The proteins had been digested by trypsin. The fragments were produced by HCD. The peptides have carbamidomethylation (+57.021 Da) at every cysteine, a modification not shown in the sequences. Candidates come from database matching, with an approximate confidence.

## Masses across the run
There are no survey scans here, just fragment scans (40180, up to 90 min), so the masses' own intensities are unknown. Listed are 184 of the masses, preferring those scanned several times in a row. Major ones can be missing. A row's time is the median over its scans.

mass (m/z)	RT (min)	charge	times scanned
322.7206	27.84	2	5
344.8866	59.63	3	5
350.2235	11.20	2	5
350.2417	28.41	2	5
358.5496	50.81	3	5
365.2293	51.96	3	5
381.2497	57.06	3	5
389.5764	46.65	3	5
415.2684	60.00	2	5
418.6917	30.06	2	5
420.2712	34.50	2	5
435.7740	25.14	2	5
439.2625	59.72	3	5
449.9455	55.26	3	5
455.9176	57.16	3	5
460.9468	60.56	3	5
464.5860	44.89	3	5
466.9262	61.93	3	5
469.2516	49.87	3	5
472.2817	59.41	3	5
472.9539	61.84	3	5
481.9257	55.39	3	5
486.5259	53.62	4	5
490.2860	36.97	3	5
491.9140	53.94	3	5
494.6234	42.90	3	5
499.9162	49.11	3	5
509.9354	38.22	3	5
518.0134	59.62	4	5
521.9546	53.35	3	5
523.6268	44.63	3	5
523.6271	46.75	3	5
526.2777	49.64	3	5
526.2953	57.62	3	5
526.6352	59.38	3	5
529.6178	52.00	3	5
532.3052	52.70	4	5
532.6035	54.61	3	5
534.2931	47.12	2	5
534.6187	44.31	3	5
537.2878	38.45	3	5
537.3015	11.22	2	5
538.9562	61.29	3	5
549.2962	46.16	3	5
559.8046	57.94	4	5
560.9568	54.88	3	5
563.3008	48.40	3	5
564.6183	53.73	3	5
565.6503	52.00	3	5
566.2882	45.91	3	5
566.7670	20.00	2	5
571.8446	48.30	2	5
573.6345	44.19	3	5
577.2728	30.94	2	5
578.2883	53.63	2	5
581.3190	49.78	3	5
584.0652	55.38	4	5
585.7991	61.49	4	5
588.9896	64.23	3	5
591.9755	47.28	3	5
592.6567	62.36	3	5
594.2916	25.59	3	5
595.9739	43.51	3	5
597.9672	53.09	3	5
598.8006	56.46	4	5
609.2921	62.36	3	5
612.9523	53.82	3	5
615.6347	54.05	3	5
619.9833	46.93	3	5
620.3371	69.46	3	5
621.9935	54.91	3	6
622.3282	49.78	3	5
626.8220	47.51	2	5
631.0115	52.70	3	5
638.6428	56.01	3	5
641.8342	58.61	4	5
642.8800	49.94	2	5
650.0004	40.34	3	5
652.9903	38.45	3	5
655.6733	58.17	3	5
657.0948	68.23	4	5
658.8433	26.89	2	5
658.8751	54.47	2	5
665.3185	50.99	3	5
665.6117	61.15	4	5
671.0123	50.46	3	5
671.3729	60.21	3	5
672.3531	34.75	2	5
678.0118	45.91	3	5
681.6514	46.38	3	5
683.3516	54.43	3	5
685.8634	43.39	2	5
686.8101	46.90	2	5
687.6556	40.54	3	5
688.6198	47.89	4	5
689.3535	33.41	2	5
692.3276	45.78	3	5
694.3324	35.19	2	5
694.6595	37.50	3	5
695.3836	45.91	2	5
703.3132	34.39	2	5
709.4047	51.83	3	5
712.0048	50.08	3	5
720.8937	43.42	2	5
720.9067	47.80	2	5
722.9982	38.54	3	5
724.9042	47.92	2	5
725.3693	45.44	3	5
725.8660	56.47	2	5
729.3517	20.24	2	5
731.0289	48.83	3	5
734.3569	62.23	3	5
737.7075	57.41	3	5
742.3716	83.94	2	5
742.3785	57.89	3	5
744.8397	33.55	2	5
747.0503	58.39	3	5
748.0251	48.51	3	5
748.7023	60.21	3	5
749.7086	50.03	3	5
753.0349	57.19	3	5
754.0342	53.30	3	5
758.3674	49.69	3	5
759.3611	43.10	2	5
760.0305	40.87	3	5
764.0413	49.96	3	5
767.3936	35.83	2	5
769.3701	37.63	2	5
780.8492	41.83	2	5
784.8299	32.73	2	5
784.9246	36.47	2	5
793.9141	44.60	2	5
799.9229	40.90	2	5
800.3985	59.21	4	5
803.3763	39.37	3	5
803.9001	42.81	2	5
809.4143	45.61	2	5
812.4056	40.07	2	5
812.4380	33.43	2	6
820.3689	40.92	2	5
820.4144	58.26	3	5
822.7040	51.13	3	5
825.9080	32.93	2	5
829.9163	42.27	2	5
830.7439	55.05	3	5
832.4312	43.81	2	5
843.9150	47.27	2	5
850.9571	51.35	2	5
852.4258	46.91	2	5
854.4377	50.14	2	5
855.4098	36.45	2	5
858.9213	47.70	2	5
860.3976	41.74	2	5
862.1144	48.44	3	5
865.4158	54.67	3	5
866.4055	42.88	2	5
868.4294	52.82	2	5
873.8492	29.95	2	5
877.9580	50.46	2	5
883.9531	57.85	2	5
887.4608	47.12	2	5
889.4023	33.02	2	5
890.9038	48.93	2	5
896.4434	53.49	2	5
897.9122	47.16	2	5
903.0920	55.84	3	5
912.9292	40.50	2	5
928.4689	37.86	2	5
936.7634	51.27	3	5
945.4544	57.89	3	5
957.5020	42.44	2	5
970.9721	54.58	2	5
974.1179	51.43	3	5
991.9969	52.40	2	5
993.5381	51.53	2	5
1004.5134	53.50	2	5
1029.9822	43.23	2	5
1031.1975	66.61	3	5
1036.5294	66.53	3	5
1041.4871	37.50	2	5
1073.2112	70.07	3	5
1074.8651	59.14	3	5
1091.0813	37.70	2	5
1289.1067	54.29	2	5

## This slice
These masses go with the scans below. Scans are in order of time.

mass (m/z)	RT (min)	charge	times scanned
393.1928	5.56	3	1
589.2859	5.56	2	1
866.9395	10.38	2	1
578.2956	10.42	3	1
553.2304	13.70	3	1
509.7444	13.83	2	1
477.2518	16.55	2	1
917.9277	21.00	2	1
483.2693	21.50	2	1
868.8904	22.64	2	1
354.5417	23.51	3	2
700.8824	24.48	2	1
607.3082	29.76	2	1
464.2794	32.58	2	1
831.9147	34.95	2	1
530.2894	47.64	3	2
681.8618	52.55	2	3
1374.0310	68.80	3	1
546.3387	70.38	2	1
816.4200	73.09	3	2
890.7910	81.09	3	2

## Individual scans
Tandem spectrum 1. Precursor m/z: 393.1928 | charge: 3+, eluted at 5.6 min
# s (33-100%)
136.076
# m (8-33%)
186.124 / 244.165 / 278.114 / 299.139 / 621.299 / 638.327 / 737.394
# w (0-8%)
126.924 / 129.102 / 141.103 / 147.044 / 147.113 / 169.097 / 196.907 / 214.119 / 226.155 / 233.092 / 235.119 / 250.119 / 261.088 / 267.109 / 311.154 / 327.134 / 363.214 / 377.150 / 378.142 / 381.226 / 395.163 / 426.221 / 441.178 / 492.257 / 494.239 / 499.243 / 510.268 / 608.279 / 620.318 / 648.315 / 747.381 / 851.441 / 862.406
Peak assignments: 147.113 = y1, 244.165 = y2, 381.226 = y3, 510.268 = y4, 638.327 = y5, 737.394 = y6, 851.441 = y7, 426.221 = y7++, 327.134 = b2, 441.178 = b3, 129.102 = y1-H2O, 226.155 = y2-H2O, 363.214 = y3-H2O, 492.257 = y4-H2O, 620.318 = y5-H2O, 621.299 = y5-NH3, 311.154 = y5-NH3++, 499.243 = y8-NH3++, 299.139 = a2, 186.124 = internal NV-CO, 214.119 = internal NV, 235.119 = internal HP, 250.119 = internal YN-CO, 267.109 = internal EH, 278.114 = internal YN, 494.239 = internal VQEH, 136.076 = immonium Y
Proposed peptide: YYNVQEHPK
Probability: 99%

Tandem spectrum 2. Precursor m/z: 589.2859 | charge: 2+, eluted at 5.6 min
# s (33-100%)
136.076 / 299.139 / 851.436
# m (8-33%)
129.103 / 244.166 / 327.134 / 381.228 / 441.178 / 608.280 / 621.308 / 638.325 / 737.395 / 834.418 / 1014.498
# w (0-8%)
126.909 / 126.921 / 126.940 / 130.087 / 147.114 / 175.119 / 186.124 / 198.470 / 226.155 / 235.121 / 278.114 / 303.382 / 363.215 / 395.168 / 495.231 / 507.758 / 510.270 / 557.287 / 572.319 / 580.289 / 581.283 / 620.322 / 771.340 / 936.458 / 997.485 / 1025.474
The same neutral mass as scan 1, in a different charge state and at about the same time. The peaks in common include scan 1's b3, y1, y2, y3, y4, y5, y6 and y7.
Peak assignments: 147.114 = y1, 244.166 = y2, 381.228 = y3, 510.270 = y4, 638.325 = y5, 737.395 = y6, 851.436 = y7, 1014.498 = y8, 507.758 = y8++, 327.134 = b2, 441.178 = b3, 129.103 = y1-H2O, 130.087 = y1-NH3, 226.155 = y2-H2O, 363.215 = y3-H2O, 620.322 = y5-H2O, 621.308 = y5-NH3, 834.418 = y7-NH3, 997.485 = y8-NH3, 299.139 = a2, 580.289 = parent-H2O++, 235.121 = internal HP, 278.114 = internal YN, 395.168 = internal QEH, 136.076 = immonium Y
Proposed peptide: YYNVQEHPK
Probability: 99%

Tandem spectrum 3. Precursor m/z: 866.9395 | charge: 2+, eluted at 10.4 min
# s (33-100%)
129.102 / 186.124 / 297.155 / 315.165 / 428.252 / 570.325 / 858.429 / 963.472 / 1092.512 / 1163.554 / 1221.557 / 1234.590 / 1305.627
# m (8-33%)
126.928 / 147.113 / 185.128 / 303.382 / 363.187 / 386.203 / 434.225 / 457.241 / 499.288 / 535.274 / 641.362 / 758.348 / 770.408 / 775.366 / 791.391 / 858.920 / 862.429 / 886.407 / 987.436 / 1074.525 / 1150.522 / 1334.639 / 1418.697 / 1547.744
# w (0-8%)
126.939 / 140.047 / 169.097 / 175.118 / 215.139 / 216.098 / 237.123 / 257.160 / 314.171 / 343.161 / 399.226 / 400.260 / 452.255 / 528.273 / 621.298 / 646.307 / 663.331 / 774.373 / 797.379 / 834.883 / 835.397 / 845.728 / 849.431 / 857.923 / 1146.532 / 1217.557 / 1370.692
Peak assignments: 147.113 = y1, 363.187 = y3, 434.225 = y4, 535.274 = y5, 663.331 = y6, 791.391 = y7, 862.429 = y8, 963.472 = y9, 1092.512 = y10, 1163.554 = y11, 1234.590 = y12, 1305.627 = y13, 1547.744 = y15, 186.124 = b2, 315.165 = b3, 428.252 = b4, 499.288 = b5, 570.325 = b6, 641.362 = b7, 770.408 = b8, 1370.692 = b14, 129.102 = y1-H2O, 646.307 = y6-NH3, 1146.532 = y11-NH3, 1217.557 = y12-NH3, 169.097 = b2-NH3, 297.155 = b3-H2O, 858.429 = parent-NH3++, 185.128 = internal IA, 314.171 = internal EIA, 343.161 = internal AAAE
Proposed peptide: GKEIAAAETAQQTASEK
Probability: 99%

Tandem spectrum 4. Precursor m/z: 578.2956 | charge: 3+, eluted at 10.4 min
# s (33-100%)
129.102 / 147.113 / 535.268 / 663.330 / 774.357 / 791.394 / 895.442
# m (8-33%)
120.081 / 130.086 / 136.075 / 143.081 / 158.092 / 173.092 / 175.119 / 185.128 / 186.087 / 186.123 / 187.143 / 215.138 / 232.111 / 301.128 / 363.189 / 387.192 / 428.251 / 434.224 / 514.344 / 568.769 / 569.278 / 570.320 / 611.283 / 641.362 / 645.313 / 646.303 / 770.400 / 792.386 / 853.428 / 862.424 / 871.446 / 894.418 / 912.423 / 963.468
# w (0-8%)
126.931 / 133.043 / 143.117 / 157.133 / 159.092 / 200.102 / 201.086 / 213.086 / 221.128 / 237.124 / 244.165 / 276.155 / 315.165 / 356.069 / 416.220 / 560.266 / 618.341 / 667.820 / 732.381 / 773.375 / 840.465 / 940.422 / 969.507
Same neutral mass as scan 3, in a different charge state and at about the same time. Recurring here: that scan's y1, y3, y4, y5, y6, y7, y8 and y9.
Peak assignments: 147.113 = y1, 276.155 = y2, 363.189 = y3, 434.224 = y4, 535.268 = y5, 663.330 = y6, 791.394 = y7, 862.424 = y8, 963.468 = y9, 186.123 = b2, 315.165 = b3, 428.251 = b4, 570.320 = b6, 641.362 = b7, 770.400 = b8, 871.446 = b9, 129.102 = y1-H2O, 130.086 = y1-NH3, 173.092 = y3-H2O++, 416.220 = y4-H2O, 645.313 = y6-H2O, 646.303 = y6-NH3, 773.375 = y7-H2O, 774.357 = y7-NH3, 387.192 = y7-H2O++, 853.428 = b9-H2O, 143.081 = internal AA, 157.133 = internal IA-CO, 185.128 = internal IA, 200.102 = internal AQ, 201.086 = internal AE
Proposed peptide: GKEIAAAETAQQTASEK
Probability: 99%

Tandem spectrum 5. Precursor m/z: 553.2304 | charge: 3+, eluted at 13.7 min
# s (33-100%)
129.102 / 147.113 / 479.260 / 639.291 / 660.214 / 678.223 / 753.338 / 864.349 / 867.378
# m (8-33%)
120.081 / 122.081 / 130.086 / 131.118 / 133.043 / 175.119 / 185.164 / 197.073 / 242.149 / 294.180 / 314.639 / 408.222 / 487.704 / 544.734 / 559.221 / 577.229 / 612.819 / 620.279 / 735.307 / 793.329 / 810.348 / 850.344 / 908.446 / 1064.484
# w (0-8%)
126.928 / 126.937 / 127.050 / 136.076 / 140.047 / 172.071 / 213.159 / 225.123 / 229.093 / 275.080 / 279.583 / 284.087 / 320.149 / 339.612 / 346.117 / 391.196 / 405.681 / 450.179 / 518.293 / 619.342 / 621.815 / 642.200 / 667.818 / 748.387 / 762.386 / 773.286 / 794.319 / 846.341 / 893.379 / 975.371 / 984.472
Peak assignments: none
Proposed peptide: no confident match

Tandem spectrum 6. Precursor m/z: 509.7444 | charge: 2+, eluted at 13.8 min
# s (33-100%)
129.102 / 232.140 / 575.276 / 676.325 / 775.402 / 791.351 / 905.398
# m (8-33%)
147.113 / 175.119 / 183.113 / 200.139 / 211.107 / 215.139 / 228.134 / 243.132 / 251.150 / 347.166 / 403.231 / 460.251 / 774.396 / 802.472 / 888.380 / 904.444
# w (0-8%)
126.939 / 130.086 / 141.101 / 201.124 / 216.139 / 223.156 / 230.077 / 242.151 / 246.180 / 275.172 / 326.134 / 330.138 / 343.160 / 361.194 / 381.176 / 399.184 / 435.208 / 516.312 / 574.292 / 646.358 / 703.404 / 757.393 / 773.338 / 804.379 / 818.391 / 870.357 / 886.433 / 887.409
Peak assignments: 175.119 = y1, 232.140 = y2, 347.166 = y3, 460.251 = y4, 575.276 = y5, 676.325 = y6, 791.351 = y7, 905.398 = y8, 228.134 = b2, 343.160 = b3, 330.138 = y3-NH3, 773.338 = y7-H2O, 211.107 = b2-NH3, 326.134 = b3-NH3, 200.139 = a2, 230.077 = internal ND
Proposed peptide: LNDTDLDGR
Probability: 99%

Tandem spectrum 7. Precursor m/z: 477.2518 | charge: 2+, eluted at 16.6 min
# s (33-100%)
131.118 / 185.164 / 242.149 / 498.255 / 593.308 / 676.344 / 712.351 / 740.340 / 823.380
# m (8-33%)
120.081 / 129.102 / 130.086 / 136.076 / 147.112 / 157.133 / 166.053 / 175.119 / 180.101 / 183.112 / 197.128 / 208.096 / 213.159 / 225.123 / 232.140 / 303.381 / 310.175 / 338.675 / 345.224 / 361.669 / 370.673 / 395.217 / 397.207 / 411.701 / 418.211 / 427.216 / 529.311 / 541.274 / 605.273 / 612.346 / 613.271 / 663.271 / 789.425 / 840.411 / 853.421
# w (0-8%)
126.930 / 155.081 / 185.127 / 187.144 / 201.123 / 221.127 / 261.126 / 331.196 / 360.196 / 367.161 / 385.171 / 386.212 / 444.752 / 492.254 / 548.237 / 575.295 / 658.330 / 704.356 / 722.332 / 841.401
Peak assignments: 147.112 = y1, 310.175 = y2, 397.207 = y3, 498.255 = y4, 712.351 = y6, 840.411 = y7, 242.149 = b2, 129.102 = y1-H2O, 130.086 = y1-NH3, 823.380 = y7-NH3, 411.701 = y7-H2O++, 225.123 = b2-NH3, 136.076 = immonium Y
Proposed peptide: LQVDTSYK
Probability: 99%

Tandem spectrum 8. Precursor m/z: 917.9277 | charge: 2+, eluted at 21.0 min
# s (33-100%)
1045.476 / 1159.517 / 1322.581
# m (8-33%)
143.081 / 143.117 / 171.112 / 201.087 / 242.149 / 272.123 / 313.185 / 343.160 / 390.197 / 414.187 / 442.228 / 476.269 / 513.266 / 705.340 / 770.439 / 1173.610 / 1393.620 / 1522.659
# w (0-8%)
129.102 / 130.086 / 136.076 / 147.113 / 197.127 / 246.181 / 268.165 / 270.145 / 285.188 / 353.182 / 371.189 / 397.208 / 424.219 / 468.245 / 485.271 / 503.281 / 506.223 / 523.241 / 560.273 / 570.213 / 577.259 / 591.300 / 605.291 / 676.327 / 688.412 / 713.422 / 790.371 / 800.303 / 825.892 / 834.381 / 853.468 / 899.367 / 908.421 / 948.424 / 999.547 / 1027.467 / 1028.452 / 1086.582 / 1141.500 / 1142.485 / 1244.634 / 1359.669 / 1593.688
Peak assignments: 147.113 = y1, 246.181 = y2, 476.269 = y4, 591.300 = y5, 705.340 = y6, 834.381 = y7, 948.424 = y8, 1045.476 = y9, 523.241 = y9++, 1159.517 = y10, 1322.581 = y11, 1393.620 = y12, 1522.659 = y13, 1593.688 = y14, 171.112 = b2, 242.149 = b3, 313.185 = b4, 442.228 = b5, 513.266 = b6, 676.327 = b7, 790.371 = b8, 129.102 = y1-H2O, 130.086 = y1-NH3, 1027.467 = y9-H2O, 1028.452 = y9-NH3, 1141.500 = y10-H2O, 1142.485 = y10-NH3, 424.219 = b5-H2O, 143.117 = a2, 285.188 = a4, 485.271 = a6, 143.081 = internal AA, 201.087 = internal AE, 272.123 = internal AAE, 343.160 = internal AAEA, 371.189 = internal VAAE, 570.213 = internal PNEND, 136.076 = immonium Y
Proposed peptide: AVAAEAYNPNENDTEVK
Probability: 99%

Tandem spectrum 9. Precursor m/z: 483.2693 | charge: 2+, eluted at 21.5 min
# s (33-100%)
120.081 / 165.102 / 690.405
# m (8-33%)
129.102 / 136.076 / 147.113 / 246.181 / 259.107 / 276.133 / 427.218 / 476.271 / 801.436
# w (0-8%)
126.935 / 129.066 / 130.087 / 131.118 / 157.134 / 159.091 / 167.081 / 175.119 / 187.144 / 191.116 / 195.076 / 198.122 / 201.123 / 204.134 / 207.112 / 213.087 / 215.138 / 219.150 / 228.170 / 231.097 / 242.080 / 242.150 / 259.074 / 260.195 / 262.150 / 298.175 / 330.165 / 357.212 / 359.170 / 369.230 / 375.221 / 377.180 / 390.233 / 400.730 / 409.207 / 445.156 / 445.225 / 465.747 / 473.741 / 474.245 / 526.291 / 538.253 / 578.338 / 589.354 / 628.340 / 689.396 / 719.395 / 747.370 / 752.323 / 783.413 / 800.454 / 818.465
Peak assignments: 147.113 = y1, 246.181 = y2, 375.221 = y3, 476.271 = y4, 589.354 = y5, 690.405 = y6, 818.465 = y7, 276.133 = b2, 377.180 = b3, 129.102 = y1-H2O, 130.087 = y1-NH3, 228.170 = y2-H2O, 357.212 = y3-H2O, 800.454 = y7-H2O, 801.436 = y7-NH3, 400.730 = y7-H2O++, 259.107 = b2-NH3, 359.170 = b3-H2O, 187.144 = internal TI-CO, 213.087 = internal TE-H2O, 215.138 = internal TI, 231.097 = internal TE, 330.165 = internal TEV, 445.225 = internal TITE, 120.081 = immonium F
Proposed peptide: FQTITEVK
Probability: 99%

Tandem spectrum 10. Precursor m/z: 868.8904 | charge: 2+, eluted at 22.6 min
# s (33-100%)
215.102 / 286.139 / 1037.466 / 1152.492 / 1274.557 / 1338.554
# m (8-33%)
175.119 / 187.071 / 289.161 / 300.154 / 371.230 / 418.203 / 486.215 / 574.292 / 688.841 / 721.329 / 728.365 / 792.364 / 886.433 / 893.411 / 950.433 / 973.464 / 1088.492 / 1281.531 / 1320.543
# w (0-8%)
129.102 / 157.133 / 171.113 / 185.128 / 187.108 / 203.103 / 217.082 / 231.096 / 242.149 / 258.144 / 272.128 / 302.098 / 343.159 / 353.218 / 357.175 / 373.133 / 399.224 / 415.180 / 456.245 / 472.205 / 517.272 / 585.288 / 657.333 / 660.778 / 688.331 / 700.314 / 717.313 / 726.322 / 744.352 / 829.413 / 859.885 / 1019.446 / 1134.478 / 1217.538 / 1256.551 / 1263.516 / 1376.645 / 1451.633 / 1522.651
Peak assignments: 175.119 = y1, 289.161 = y2, 418.203 = y3, 517.272 = y4, 574.292 = y5, 721.329 = y6, 792.364 = y7, 893.411 = y8, 950.433 = y9, 1037.466 = y10, 1152.492 = y11, 1281.531 = y12, 1338.554 = y13, 1451.633 = y14, 726.322 = y14++, 215.102 = b2, 286.139 = b3, 399.224 = b4, 456.245 = b5, 585.288 = b6, 700.314 = b7, 657.333 = y6-CH4SO, 728.365 = y7-CH4SO, 829.413 = y8-CH4SO, 886.433 = y9-CH4SO, 973.464 = y10-CH4SO, 1019.446 = y10-H2O, 1088.492 = y11-CH4SO, 1134.478 = y11-H2O, 1217.538 = y12-CH4SO, 1263.516 = y12-H2O, 1274.557 = y13-CH4SO, 1320.543 = y13-H2O, 660.778 = y13-H2O++, 717.313 = y14-H2O++, 187.108 = a2, 258.144 = a3, 371.230 = a4, 859.885 = parent-H2O++, 157.133 = internal AL-CO, 171.113 = internal LG, 185.128 = internal AL, 187.071 = internal DA, 242.149 = internal ALG, 300.154 = internal DAL, 302.098 = internal GED, 343.159 = internal VEN, 357.175 = internal DALG, 415.180 = internal LGED
Proposed peptide: VDALGEDSGTAM[Oxidation]GVENR
Probability: 99%

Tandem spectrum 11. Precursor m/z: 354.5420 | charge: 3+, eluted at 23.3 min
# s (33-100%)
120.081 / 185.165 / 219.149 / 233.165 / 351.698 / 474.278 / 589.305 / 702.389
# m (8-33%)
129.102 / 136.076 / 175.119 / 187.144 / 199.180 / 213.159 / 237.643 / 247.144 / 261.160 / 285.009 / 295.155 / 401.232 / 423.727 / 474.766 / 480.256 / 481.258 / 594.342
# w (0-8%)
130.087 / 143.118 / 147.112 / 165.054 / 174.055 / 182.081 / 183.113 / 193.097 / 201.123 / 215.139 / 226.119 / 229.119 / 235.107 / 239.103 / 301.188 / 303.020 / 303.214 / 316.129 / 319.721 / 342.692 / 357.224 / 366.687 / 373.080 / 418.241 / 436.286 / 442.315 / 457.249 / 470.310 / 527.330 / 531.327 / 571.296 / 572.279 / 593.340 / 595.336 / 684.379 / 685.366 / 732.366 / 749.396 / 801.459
Peak assignments: 147.112 = y1, 474.766 = y8++, 261.160 = b2, 702.389 = b6, 351.698 = b6++, 801.459 = b7, 401.232 = b7++, 129.102 = y1-H2O, 130.087 = y1-NH3, 684.379 = b6-H2O, 685.366 = b6-NH3, 342.692 = b6-H2O++, 233.165 = a2, 120.081 = immonium F
Proposed peptide: LFVREGVNK
Probability: 98%

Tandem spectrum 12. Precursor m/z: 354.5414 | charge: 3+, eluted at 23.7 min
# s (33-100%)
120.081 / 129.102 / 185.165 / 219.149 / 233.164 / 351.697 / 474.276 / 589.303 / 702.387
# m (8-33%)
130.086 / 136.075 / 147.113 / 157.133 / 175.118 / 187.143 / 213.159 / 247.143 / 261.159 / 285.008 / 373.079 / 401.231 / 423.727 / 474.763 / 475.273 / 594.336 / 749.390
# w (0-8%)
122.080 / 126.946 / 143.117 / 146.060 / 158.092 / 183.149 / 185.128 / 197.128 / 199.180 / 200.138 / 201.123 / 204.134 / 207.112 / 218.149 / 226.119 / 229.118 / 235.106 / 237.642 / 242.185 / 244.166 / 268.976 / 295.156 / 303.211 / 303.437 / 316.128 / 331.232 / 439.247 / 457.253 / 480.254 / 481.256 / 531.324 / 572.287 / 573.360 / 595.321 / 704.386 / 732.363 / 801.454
The same precursor as scan 11 and at about the same time. The peaks in common include that scan's b2, b6, b6++, b7, b7++, y1 and y8++.
Peak assignments: 147.113 = y1, 474.763 = y8++, 261.159 = b2, 702.387 = b6, 351.697 = b6++, 801.454 = b7, 401.231 = b7++, 129.102 = y1-H2O, 130.086 = y1-NH3, 233.164 = a2, 120.081 = immonium F
Proposed peptide: LFVREGVNK
Probability: 95%

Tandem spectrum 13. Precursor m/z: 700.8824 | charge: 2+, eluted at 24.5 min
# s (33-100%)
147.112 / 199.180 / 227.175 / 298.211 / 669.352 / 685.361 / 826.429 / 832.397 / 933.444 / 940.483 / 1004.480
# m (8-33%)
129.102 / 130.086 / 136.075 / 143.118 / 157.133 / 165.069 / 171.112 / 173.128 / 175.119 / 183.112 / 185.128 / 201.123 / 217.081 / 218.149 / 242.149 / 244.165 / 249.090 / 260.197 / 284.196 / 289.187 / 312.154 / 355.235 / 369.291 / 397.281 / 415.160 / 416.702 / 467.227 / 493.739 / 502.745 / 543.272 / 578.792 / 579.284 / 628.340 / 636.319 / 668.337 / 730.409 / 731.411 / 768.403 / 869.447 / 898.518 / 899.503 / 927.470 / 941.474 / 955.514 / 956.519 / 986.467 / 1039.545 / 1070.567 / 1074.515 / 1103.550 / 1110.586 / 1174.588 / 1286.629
Peak assignments: 147.112 = y1, 218.149 = y2, 289.187 = y3, 628.340 = y7, 685.361 = y8, 832.397 = y9, 416.702 = y9++, 933.444 = y10, 467.227 = y10++, 1004.480 = y11, 502.745 = y11++, 1103.550 = y12, 1174.588 = y13, 227.175 = b2, 298.211 = b3, 397.281 = b4, 129.102 = y1-H2O, 130.086 = y1-NH3, 201.123 = y2-NH3, 668.337 = y8-NH3, 768.403 = y9-CH4SO, 869.447 = y10-CH4SO, 940.483 = y11-CH4SO, 986.467 = y11-H2O, 493.739 = y11-H2O++, 1039.545 = y12-CH4SO, 543.272 = y12-H2O++, 1110.586 = y13-CH4SO, 578.792 = y13-H2O++, 579.284 = y13-NH3++, 199.180 = a2, 143.118 = internal AV-CO, 157.133 = internal LA-CO, 171.112 = internal AV, 185.128 = internal LA, 242.149 = internal AVA, 249.090 = internal TM[Oxidation], 284.196 = internal LAV, 355.235 = internal LAVA
Proposed peptide: ILAVATM[Oxidation]GPGNAAAK
Probability: 99%

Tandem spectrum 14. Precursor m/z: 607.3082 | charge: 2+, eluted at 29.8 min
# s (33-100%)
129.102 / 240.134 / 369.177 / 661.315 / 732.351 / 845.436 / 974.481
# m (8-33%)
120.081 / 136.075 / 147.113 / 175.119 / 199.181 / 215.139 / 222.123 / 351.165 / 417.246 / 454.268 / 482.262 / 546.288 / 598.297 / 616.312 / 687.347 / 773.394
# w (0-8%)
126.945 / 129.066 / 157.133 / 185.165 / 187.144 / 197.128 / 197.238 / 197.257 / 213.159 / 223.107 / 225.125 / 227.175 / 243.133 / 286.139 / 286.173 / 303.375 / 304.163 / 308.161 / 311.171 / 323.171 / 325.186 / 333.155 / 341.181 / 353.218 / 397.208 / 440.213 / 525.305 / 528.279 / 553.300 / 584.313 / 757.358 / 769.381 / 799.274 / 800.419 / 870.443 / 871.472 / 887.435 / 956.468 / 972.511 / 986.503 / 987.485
Peak assignments: 175.119 = y1, 304.163 = y2, 546.288 = y4, 661.315 = y5, 732.351 = y6, 845.436 = y7, 974.481 = y8, 240.134 = b2, 369.177 = b3, 482.262 = b4, 553.300 = b5, 528.279 = y4-H2O, 956.468 = y8-H2O, 222.123 = b2-H2O, 223.107 = b2-NH3, 351.165 = b3-H2O, 341.181 = a3, 454.268 = a4, 525.305 = a5, 598.297 = parent-H2O++, 215.139 = internal EL-CO, 225.125 = internal EL-H2O, 243.133 = internal EL
Proposed peptide: [Gln->pyro-Glu]-QKELADLEER
Probability: 95%

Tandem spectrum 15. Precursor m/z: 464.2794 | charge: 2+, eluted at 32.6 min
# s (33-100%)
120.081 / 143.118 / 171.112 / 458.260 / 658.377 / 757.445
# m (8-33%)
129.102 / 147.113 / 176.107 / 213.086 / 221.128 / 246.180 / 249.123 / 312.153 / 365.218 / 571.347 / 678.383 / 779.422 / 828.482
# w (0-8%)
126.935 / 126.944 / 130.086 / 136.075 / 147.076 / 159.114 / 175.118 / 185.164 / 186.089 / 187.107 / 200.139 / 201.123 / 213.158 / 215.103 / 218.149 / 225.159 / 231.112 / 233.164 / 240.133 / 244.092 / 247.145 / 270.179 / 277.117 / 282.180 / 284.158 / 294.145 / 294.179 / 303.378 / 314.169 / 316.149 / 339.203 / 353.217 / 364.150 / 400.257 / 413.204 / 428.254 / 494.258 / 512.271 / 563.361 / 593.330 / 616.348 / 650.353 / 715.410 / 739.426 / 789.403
Peak assignments: 147.113 = y1, 246.180 = y2, 458.260 = y4, 571.347 = y5, 658.377 = y6, 757.445 = y7, 828.482 = y8, 171.112 = b2, 270.179 = b3, 129.102 = y1-H2O, 130.086 = y1-NH3, 339.203 = b4-H2O, 143.118 = a2, 159.114 = internal VS-CO, 187.107 = internal VS, 201.123 = internal SL, 213.086 = internal PD, 215.103 = internal DV, 312.153 = internal PDV, 413.204 = internal SLPD
Proposed peptide: VAVSLPDVK
Probability: 99%

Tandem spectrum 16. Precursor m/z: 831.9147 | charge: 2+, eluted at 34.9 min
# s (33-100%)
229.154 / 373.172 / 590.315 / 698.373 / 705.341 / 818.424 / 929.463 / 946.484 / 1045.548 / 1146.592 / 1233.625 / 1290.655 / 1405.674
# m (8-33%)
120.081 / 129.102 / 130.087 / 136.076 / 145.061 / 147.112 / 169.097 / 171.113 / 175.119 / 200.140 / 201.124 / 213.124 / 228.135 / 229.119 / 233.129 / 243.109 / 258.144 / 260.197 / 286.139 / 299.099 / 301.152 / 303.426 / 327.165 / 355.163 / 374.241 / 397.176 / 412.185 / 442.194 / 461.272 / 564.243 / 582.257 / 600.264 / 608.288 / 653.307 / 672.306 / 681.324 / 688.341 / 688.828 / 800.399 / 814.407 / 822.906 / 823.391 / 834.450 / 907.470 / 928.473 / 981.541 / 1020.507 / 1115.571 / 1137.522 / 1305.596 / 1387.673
Peak assignments: 147.112 = y1, 260.197 = y2, 374.241 = y3, 461.272 = y4, 590.315 = y5, 705.341 = y6, 818.424 = y7, 946.484 = y8, 1045.548 = y9, 1146.592 = y10, 1233.625 = y11, 1290.655 = y12, 1405.674 = y13, 145.061 = b2, 258.144 = b3, 373.172 = b4, 129.102 = y1-H2O, 130.087 = y1-NH3, 928.473 = y8-H2O, 929.463 = y8-NH3, 1387.673 = y13-H2O, 355.163 = b4-H2O, 412.185 = b5-H2O, 600.264 = b7-H2O, 822.906 = parent-H2O++, 823.391 = parent-NH3++, 171.113 = internal GL, 200.140 = internal VQ-CO, 201.124 = internal TV, 228.135 = internal VQ, 229.119 = internal LD, 286.139 = internal GLD
Proposed peptide: SGLDGSTVQLDESNLK
Probability: 99%

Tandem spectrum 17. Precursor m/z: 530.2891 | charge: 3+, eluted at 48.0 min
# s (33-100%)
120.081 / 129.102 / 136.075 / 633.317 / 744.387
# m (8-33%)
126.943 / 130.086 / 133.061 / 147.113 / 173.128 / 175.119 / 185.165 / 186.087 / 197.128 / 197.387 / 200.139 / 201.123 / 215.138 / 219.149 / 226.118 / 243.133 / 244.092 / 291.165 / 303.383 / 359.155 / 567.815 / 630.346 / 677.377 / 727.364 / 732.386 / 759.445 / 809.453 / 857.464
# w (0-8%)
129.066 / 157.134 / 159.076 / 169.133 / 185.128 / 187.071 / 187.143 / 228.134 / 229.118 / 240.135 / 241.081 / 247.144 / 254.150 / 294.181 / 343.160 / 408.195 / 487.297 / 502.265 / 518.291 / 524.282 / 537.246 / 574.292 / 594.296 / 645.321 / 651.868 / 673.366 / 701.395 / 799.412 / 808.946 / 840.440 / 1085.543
Peak assignments: 147.113 = y1, 291.165 = y3, 518.291 = y5, 633.317 = y6, 732.386 = y7, 630.346 = b6, 744.387 = b7, 857.464 = b8, 129.102 = y1-H2O, 130.086 = y1-NH3, 727.364 = b7-NH3, 840.440 = b8-NH3, 524.282 = parent-H2O+++, 343.160 = internal VDQ
Proposed peptide: KTDITANLVDQVSGK
Probability: 99%

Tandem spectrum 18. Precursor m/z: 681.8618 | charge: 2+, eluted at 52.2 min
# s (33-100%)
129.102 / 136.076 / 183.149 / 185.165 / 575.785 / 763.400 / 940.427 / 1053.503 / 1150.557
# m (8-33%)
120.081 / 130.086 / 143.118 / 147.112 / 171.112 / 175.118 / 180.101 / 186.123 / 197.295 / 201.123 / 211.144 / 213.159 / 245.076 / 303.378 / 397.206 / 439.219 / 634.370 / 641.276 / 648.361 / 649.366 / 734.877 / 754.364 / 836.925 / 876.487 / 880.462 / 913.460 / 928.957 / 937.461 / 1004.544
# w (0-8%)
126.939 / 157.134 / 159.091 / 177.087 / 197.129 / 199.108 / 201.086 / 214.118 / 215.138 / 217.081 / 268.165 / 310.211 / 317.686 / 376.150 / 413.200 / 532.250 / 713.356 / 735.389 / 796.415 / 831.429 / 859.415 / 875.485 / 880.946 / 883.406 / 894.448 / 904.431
Peak assignments: 147.112 = y1, 439.219 = y3, 641.276 = y5, 754.364 = y6, 883.406 = y7, 940.427 = y8, 1053.503 = y9, 1150.557 = y10, 575.785 = y10++, 213.159 = b2, 310.211 = b3, 129.102 = y1-H2O, 130.086 = y1-NH3, 185.165 = a2, 143.118 = internal LG-CO, 171.112 = internal LG, 183.149 = internal LP-CO, 201.123 = internal LS, 211.144 = internal LP, 268.165 = internal PLG, 397.206 = internal PLGE, 136.076 = immonium Y
Proposed peptide: VLPLGELSDYEK
Probability: 99%

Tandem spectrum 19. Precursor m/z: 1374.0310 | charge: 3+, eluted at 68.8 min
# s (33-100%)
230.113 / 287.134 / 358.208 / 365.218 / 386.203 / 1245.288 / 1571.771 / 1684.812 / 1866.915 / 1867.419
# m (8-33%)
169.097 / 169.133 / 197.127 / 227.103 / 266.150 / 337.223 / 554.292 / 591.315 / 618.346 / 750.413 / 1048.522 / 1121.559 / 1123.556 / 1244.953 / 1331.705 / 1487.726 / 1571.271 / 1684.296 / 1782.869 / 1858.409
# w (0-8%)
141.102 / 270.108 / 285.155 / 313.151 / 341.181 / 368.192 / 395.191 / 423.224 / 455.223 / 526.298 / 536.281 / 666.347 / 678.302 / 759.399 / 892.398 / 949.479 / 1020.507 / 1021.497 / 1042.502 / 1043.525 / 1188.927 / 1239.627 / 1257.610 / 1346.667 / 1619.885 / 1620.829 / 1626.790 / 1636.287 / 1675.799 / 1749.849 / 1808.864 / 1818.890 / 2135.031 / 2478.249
Peak assignments: 618.346 = y5, 949.479 = y8, 1020.507 = y9, 1121.559 = y10, 1331.705 = y12, 666.347 = y12++, 1867.419 = y36++, 230.113 = b2, 287.134 = b3, 386.203 = b4, 554.292 = b6, 750.413 = b8, 270.108 = b3-NH3, 368.192 = b4-H2O, 536.281 = b6-H2O, 358.208 = a4, 526.298 = a6, 266.150 = internal PAP, 285.155 = internal QGV, 365.218 = internal VPAP, 423.224 = internal PVPE, 591.315 = internal PAPVPE
Proposed peptide: TQGVPAPVPELAPADVDQTVGSELESSLPLTATTEKKEDV as its M+1 isotope
Probability: 85%

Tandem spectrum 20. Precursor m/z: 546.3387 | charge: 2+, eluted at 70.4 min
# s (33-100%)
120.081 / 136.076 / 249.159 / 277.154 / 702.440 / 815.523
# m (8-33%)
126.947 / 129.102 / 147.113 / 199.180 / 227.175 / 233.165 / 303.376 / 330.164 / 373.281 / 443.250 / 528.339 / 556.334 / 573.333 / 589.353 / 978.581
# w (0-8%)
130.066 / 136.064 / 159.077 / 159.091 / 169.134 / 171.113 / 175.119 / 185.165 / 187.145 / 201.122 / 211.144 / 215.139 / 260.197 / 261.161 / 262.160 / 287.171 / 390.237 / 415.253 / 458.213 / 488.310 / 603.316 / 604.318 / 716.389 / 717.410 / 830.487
Peak assignments: 147.113 = y1, 260.197 = y2, 373.281 = y3, 488.310 = y4, 589.353 = y5, 702.440 = y6, 815.523 = y7, 978.581 = y8, 277.154 = b2, 390.237 = b3, 129.102 = y1-H2O, 249.159 = a2, 187.145 = internal IT-CO, 199.180 = internal LI-CO, 215.139 = internal IT, 227.175 = internal LI, 330.164 = internal ITD, 443.250 = internal LITD, 136.076 = immonium Y
Proposed peptide: LYLITDLLK
Probability: 99%

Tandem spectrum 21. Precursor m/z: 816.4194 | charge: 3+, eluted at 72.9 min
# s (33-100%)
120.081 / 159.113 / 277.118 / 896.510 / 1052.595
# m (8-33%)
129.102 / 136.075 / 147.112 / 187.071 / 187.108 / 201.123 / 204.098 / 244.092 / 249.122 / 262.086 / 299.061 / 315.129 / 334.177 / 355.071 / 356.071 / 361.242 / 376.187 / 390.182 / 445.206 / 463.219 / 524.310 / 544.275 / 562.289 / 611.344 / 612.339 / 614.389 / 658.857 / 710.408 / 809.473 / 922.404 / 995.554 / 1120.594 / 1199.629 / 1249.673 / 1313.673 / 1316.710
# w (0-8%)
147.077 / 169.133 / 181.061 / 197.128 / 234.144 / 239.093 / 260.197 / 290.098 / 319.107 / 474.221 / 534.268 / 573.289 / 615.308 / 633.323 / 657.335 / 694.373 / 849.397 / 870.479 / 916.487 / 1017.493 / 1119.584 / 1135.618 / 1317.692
Peak assignments: 147.112 = y1, 260.197 = y2, 361.242 = y3, 524.310 = y4, 611.344 = y5, 710.408 = y6, 809.473 = y7, 896.510 = y8, 1052.595 = y10, 1199.629 = y11, 1313.673 = y12, 657.335 = y12++, 187.108 = b2, 334.177 = b3, 463.219 = b4, 562.289 = b5, 633.323 = b6, 922.404 = b9, 129.102 = y1-H2O, 1249.673 = y12-CH4SO, 445.206 = b4-H2O, 544.275 = b5-H2O, 615.308 = b6-H2O, 1017.493 = b10-H2O, 159.113 = a2, 249.122 = internal FE-CO, 262.086 = internal NM[Oxidation], 277.118 = internal FE, 290.098 = internal SSD, 319.107 = internal NM[Oxidation]G, 376.187 = internal VFE, 120.081 = immonium F, 136.075 = immonium Y
Proposed peptide: SVFEVASSDLVNM[Oxidation]GVSVVSYTIK
Probability: 99%

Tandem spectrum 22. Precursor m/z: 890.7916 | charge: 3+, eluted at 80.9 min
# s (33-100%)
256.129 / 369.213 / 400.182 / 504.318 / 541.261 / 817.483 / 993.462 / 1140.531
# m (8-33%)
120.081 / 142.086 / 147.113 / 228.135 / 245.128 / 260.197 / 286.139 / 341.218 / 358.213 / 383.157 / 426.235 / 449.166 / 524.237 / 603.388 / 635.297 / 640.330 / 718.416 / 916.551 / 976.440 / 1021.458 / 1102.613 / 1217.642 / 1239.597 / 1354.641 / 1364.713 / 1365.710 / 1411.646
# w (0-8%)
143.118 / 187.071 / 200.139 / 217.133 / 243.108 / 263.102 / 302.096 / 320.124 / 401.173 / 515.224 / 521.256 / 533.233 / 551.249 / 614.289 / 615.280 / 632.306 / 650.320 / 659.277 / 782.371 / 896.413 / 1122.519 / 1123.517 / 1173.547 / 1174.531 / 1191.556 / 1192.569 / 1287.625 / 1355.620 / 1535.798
Peak assignments: 147.113 = y1, 260.197 = y2, 504.318 = y4, 603.388 = y5, 718.416 = y6, 817.483 = y7, 916.551 = y8, 1102.613 = y10, 1217.642 = y11, 1364.713 = y12, 551.249 = b6, 650.320 = b7, 1021.458 = b10, 1191.556 = b12, 533.233 = b6-H2O, 632.306 = b7-H2O, 1173.547 = b12-H2O, 1174.531 = b12-NH3, 1287.625 = b13-NH3, 993.462 = a10, 286.139 = internal GEV, 302.096 = internal DGE, 320.124 = internal FDG, 358.213 = internal PFL, 449.166 = internal FDGE, 120.081 = immonium F, 1192.569 = b12 iso1, 1365.710 = y12 iso1
Proposed peptide: STGSFAVENQLGIFDGEVVDVPFLK as its M+2 isotope
Probability: 99%

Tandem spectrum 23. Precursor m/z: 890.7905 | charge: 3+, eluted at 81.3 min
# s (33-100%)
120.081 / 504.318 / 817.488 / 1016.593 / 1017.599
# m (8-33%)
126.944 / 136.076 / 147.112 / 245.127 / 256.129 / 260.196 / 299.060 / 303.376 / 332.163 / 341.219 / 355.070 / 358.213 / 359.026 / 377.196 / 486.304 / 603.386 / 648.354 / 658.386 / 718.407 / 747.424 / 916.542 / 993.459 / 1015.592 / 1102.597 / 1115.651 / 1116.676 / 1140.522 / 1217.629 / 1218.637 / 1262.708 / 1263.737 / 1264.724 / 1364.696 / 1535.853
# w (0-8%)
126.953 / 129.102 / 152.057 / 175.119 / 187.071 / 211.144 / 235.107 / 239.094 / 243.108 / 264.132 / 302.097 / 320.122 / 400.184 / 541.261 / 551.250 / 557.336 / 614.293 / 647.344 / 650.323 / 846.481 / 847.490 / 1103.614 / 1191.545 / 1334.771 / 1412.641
Peak assignments: 147.112 = y1, 260.196 = y2, 504.318 = y4, 603.386 = y5, 718.407 = y6, 817.488 = y7, 916.542 = y8, 1102.597 = y10, 1217.629 = y11, 1364.696 = y12, 551.250 = b6, 650.323 = b7, 1191.545 = b12, 129.102 = y1-H2O, 486.304 = y4-H2O, 187.071 = internal GE, 235.107 = internal SF, 243.108 = internal NQ, 245.127 = internal PF, 302.097 = internal DGE, 320.122 = internal FDG, 358.213 = internal PFL, 120.081 = immonium F, 1218.637 = y11 iso1
Proposed peptide: STGSFAVENQLGIFDGEVVDVPFLK as its M+2 isotope
Probability: 98%

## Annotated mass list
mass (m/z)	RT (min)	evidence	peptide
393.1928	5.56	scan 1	YYNVQEHPK
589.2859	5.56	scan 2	YYNVQEHPK
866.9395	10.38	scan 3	GKEIAAAETAQQTASEK
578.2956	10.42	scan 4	GKEIAAAETAQQTASEK
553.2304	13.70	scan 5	unknown
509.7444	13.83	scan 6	LNDTDLDGR
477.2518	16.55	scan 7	LQVDTSYK
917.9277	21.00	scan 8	AVAAEAYNPNENDTEVK
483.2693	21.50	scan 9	FQTITEVK
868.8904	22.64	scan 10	VDALGEDSGTAM[Oxidation]GVENR
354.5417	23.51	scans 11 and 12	LFVREGVNK
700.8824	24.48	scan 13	ILAVATM[Oxidation]GPGNAAAK
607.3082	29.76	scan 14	[Gln->pyro-Glu]-QKELADLEER
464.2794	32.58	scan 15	VAVSLPDVK
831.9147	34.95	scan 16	SGLDGSTVQLDESNLK
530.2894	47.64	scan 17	KTDITANLVDQVSGK
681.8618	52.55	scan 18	VLPLGELSDYEK
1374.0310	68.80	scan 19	TQGVPAPVPELAPADVDQTVGSELESSLPLTATTEKKEDV as its M+1 isotope
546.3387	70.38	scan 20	LYLITDLLK
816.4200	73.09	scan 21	SVFEVASSDLVNM[Oxidation]GVSVVSYTIK
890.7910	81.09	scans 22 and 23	STGSFAVENQLGIFDGEVVDVPFLK as its M+2 isotope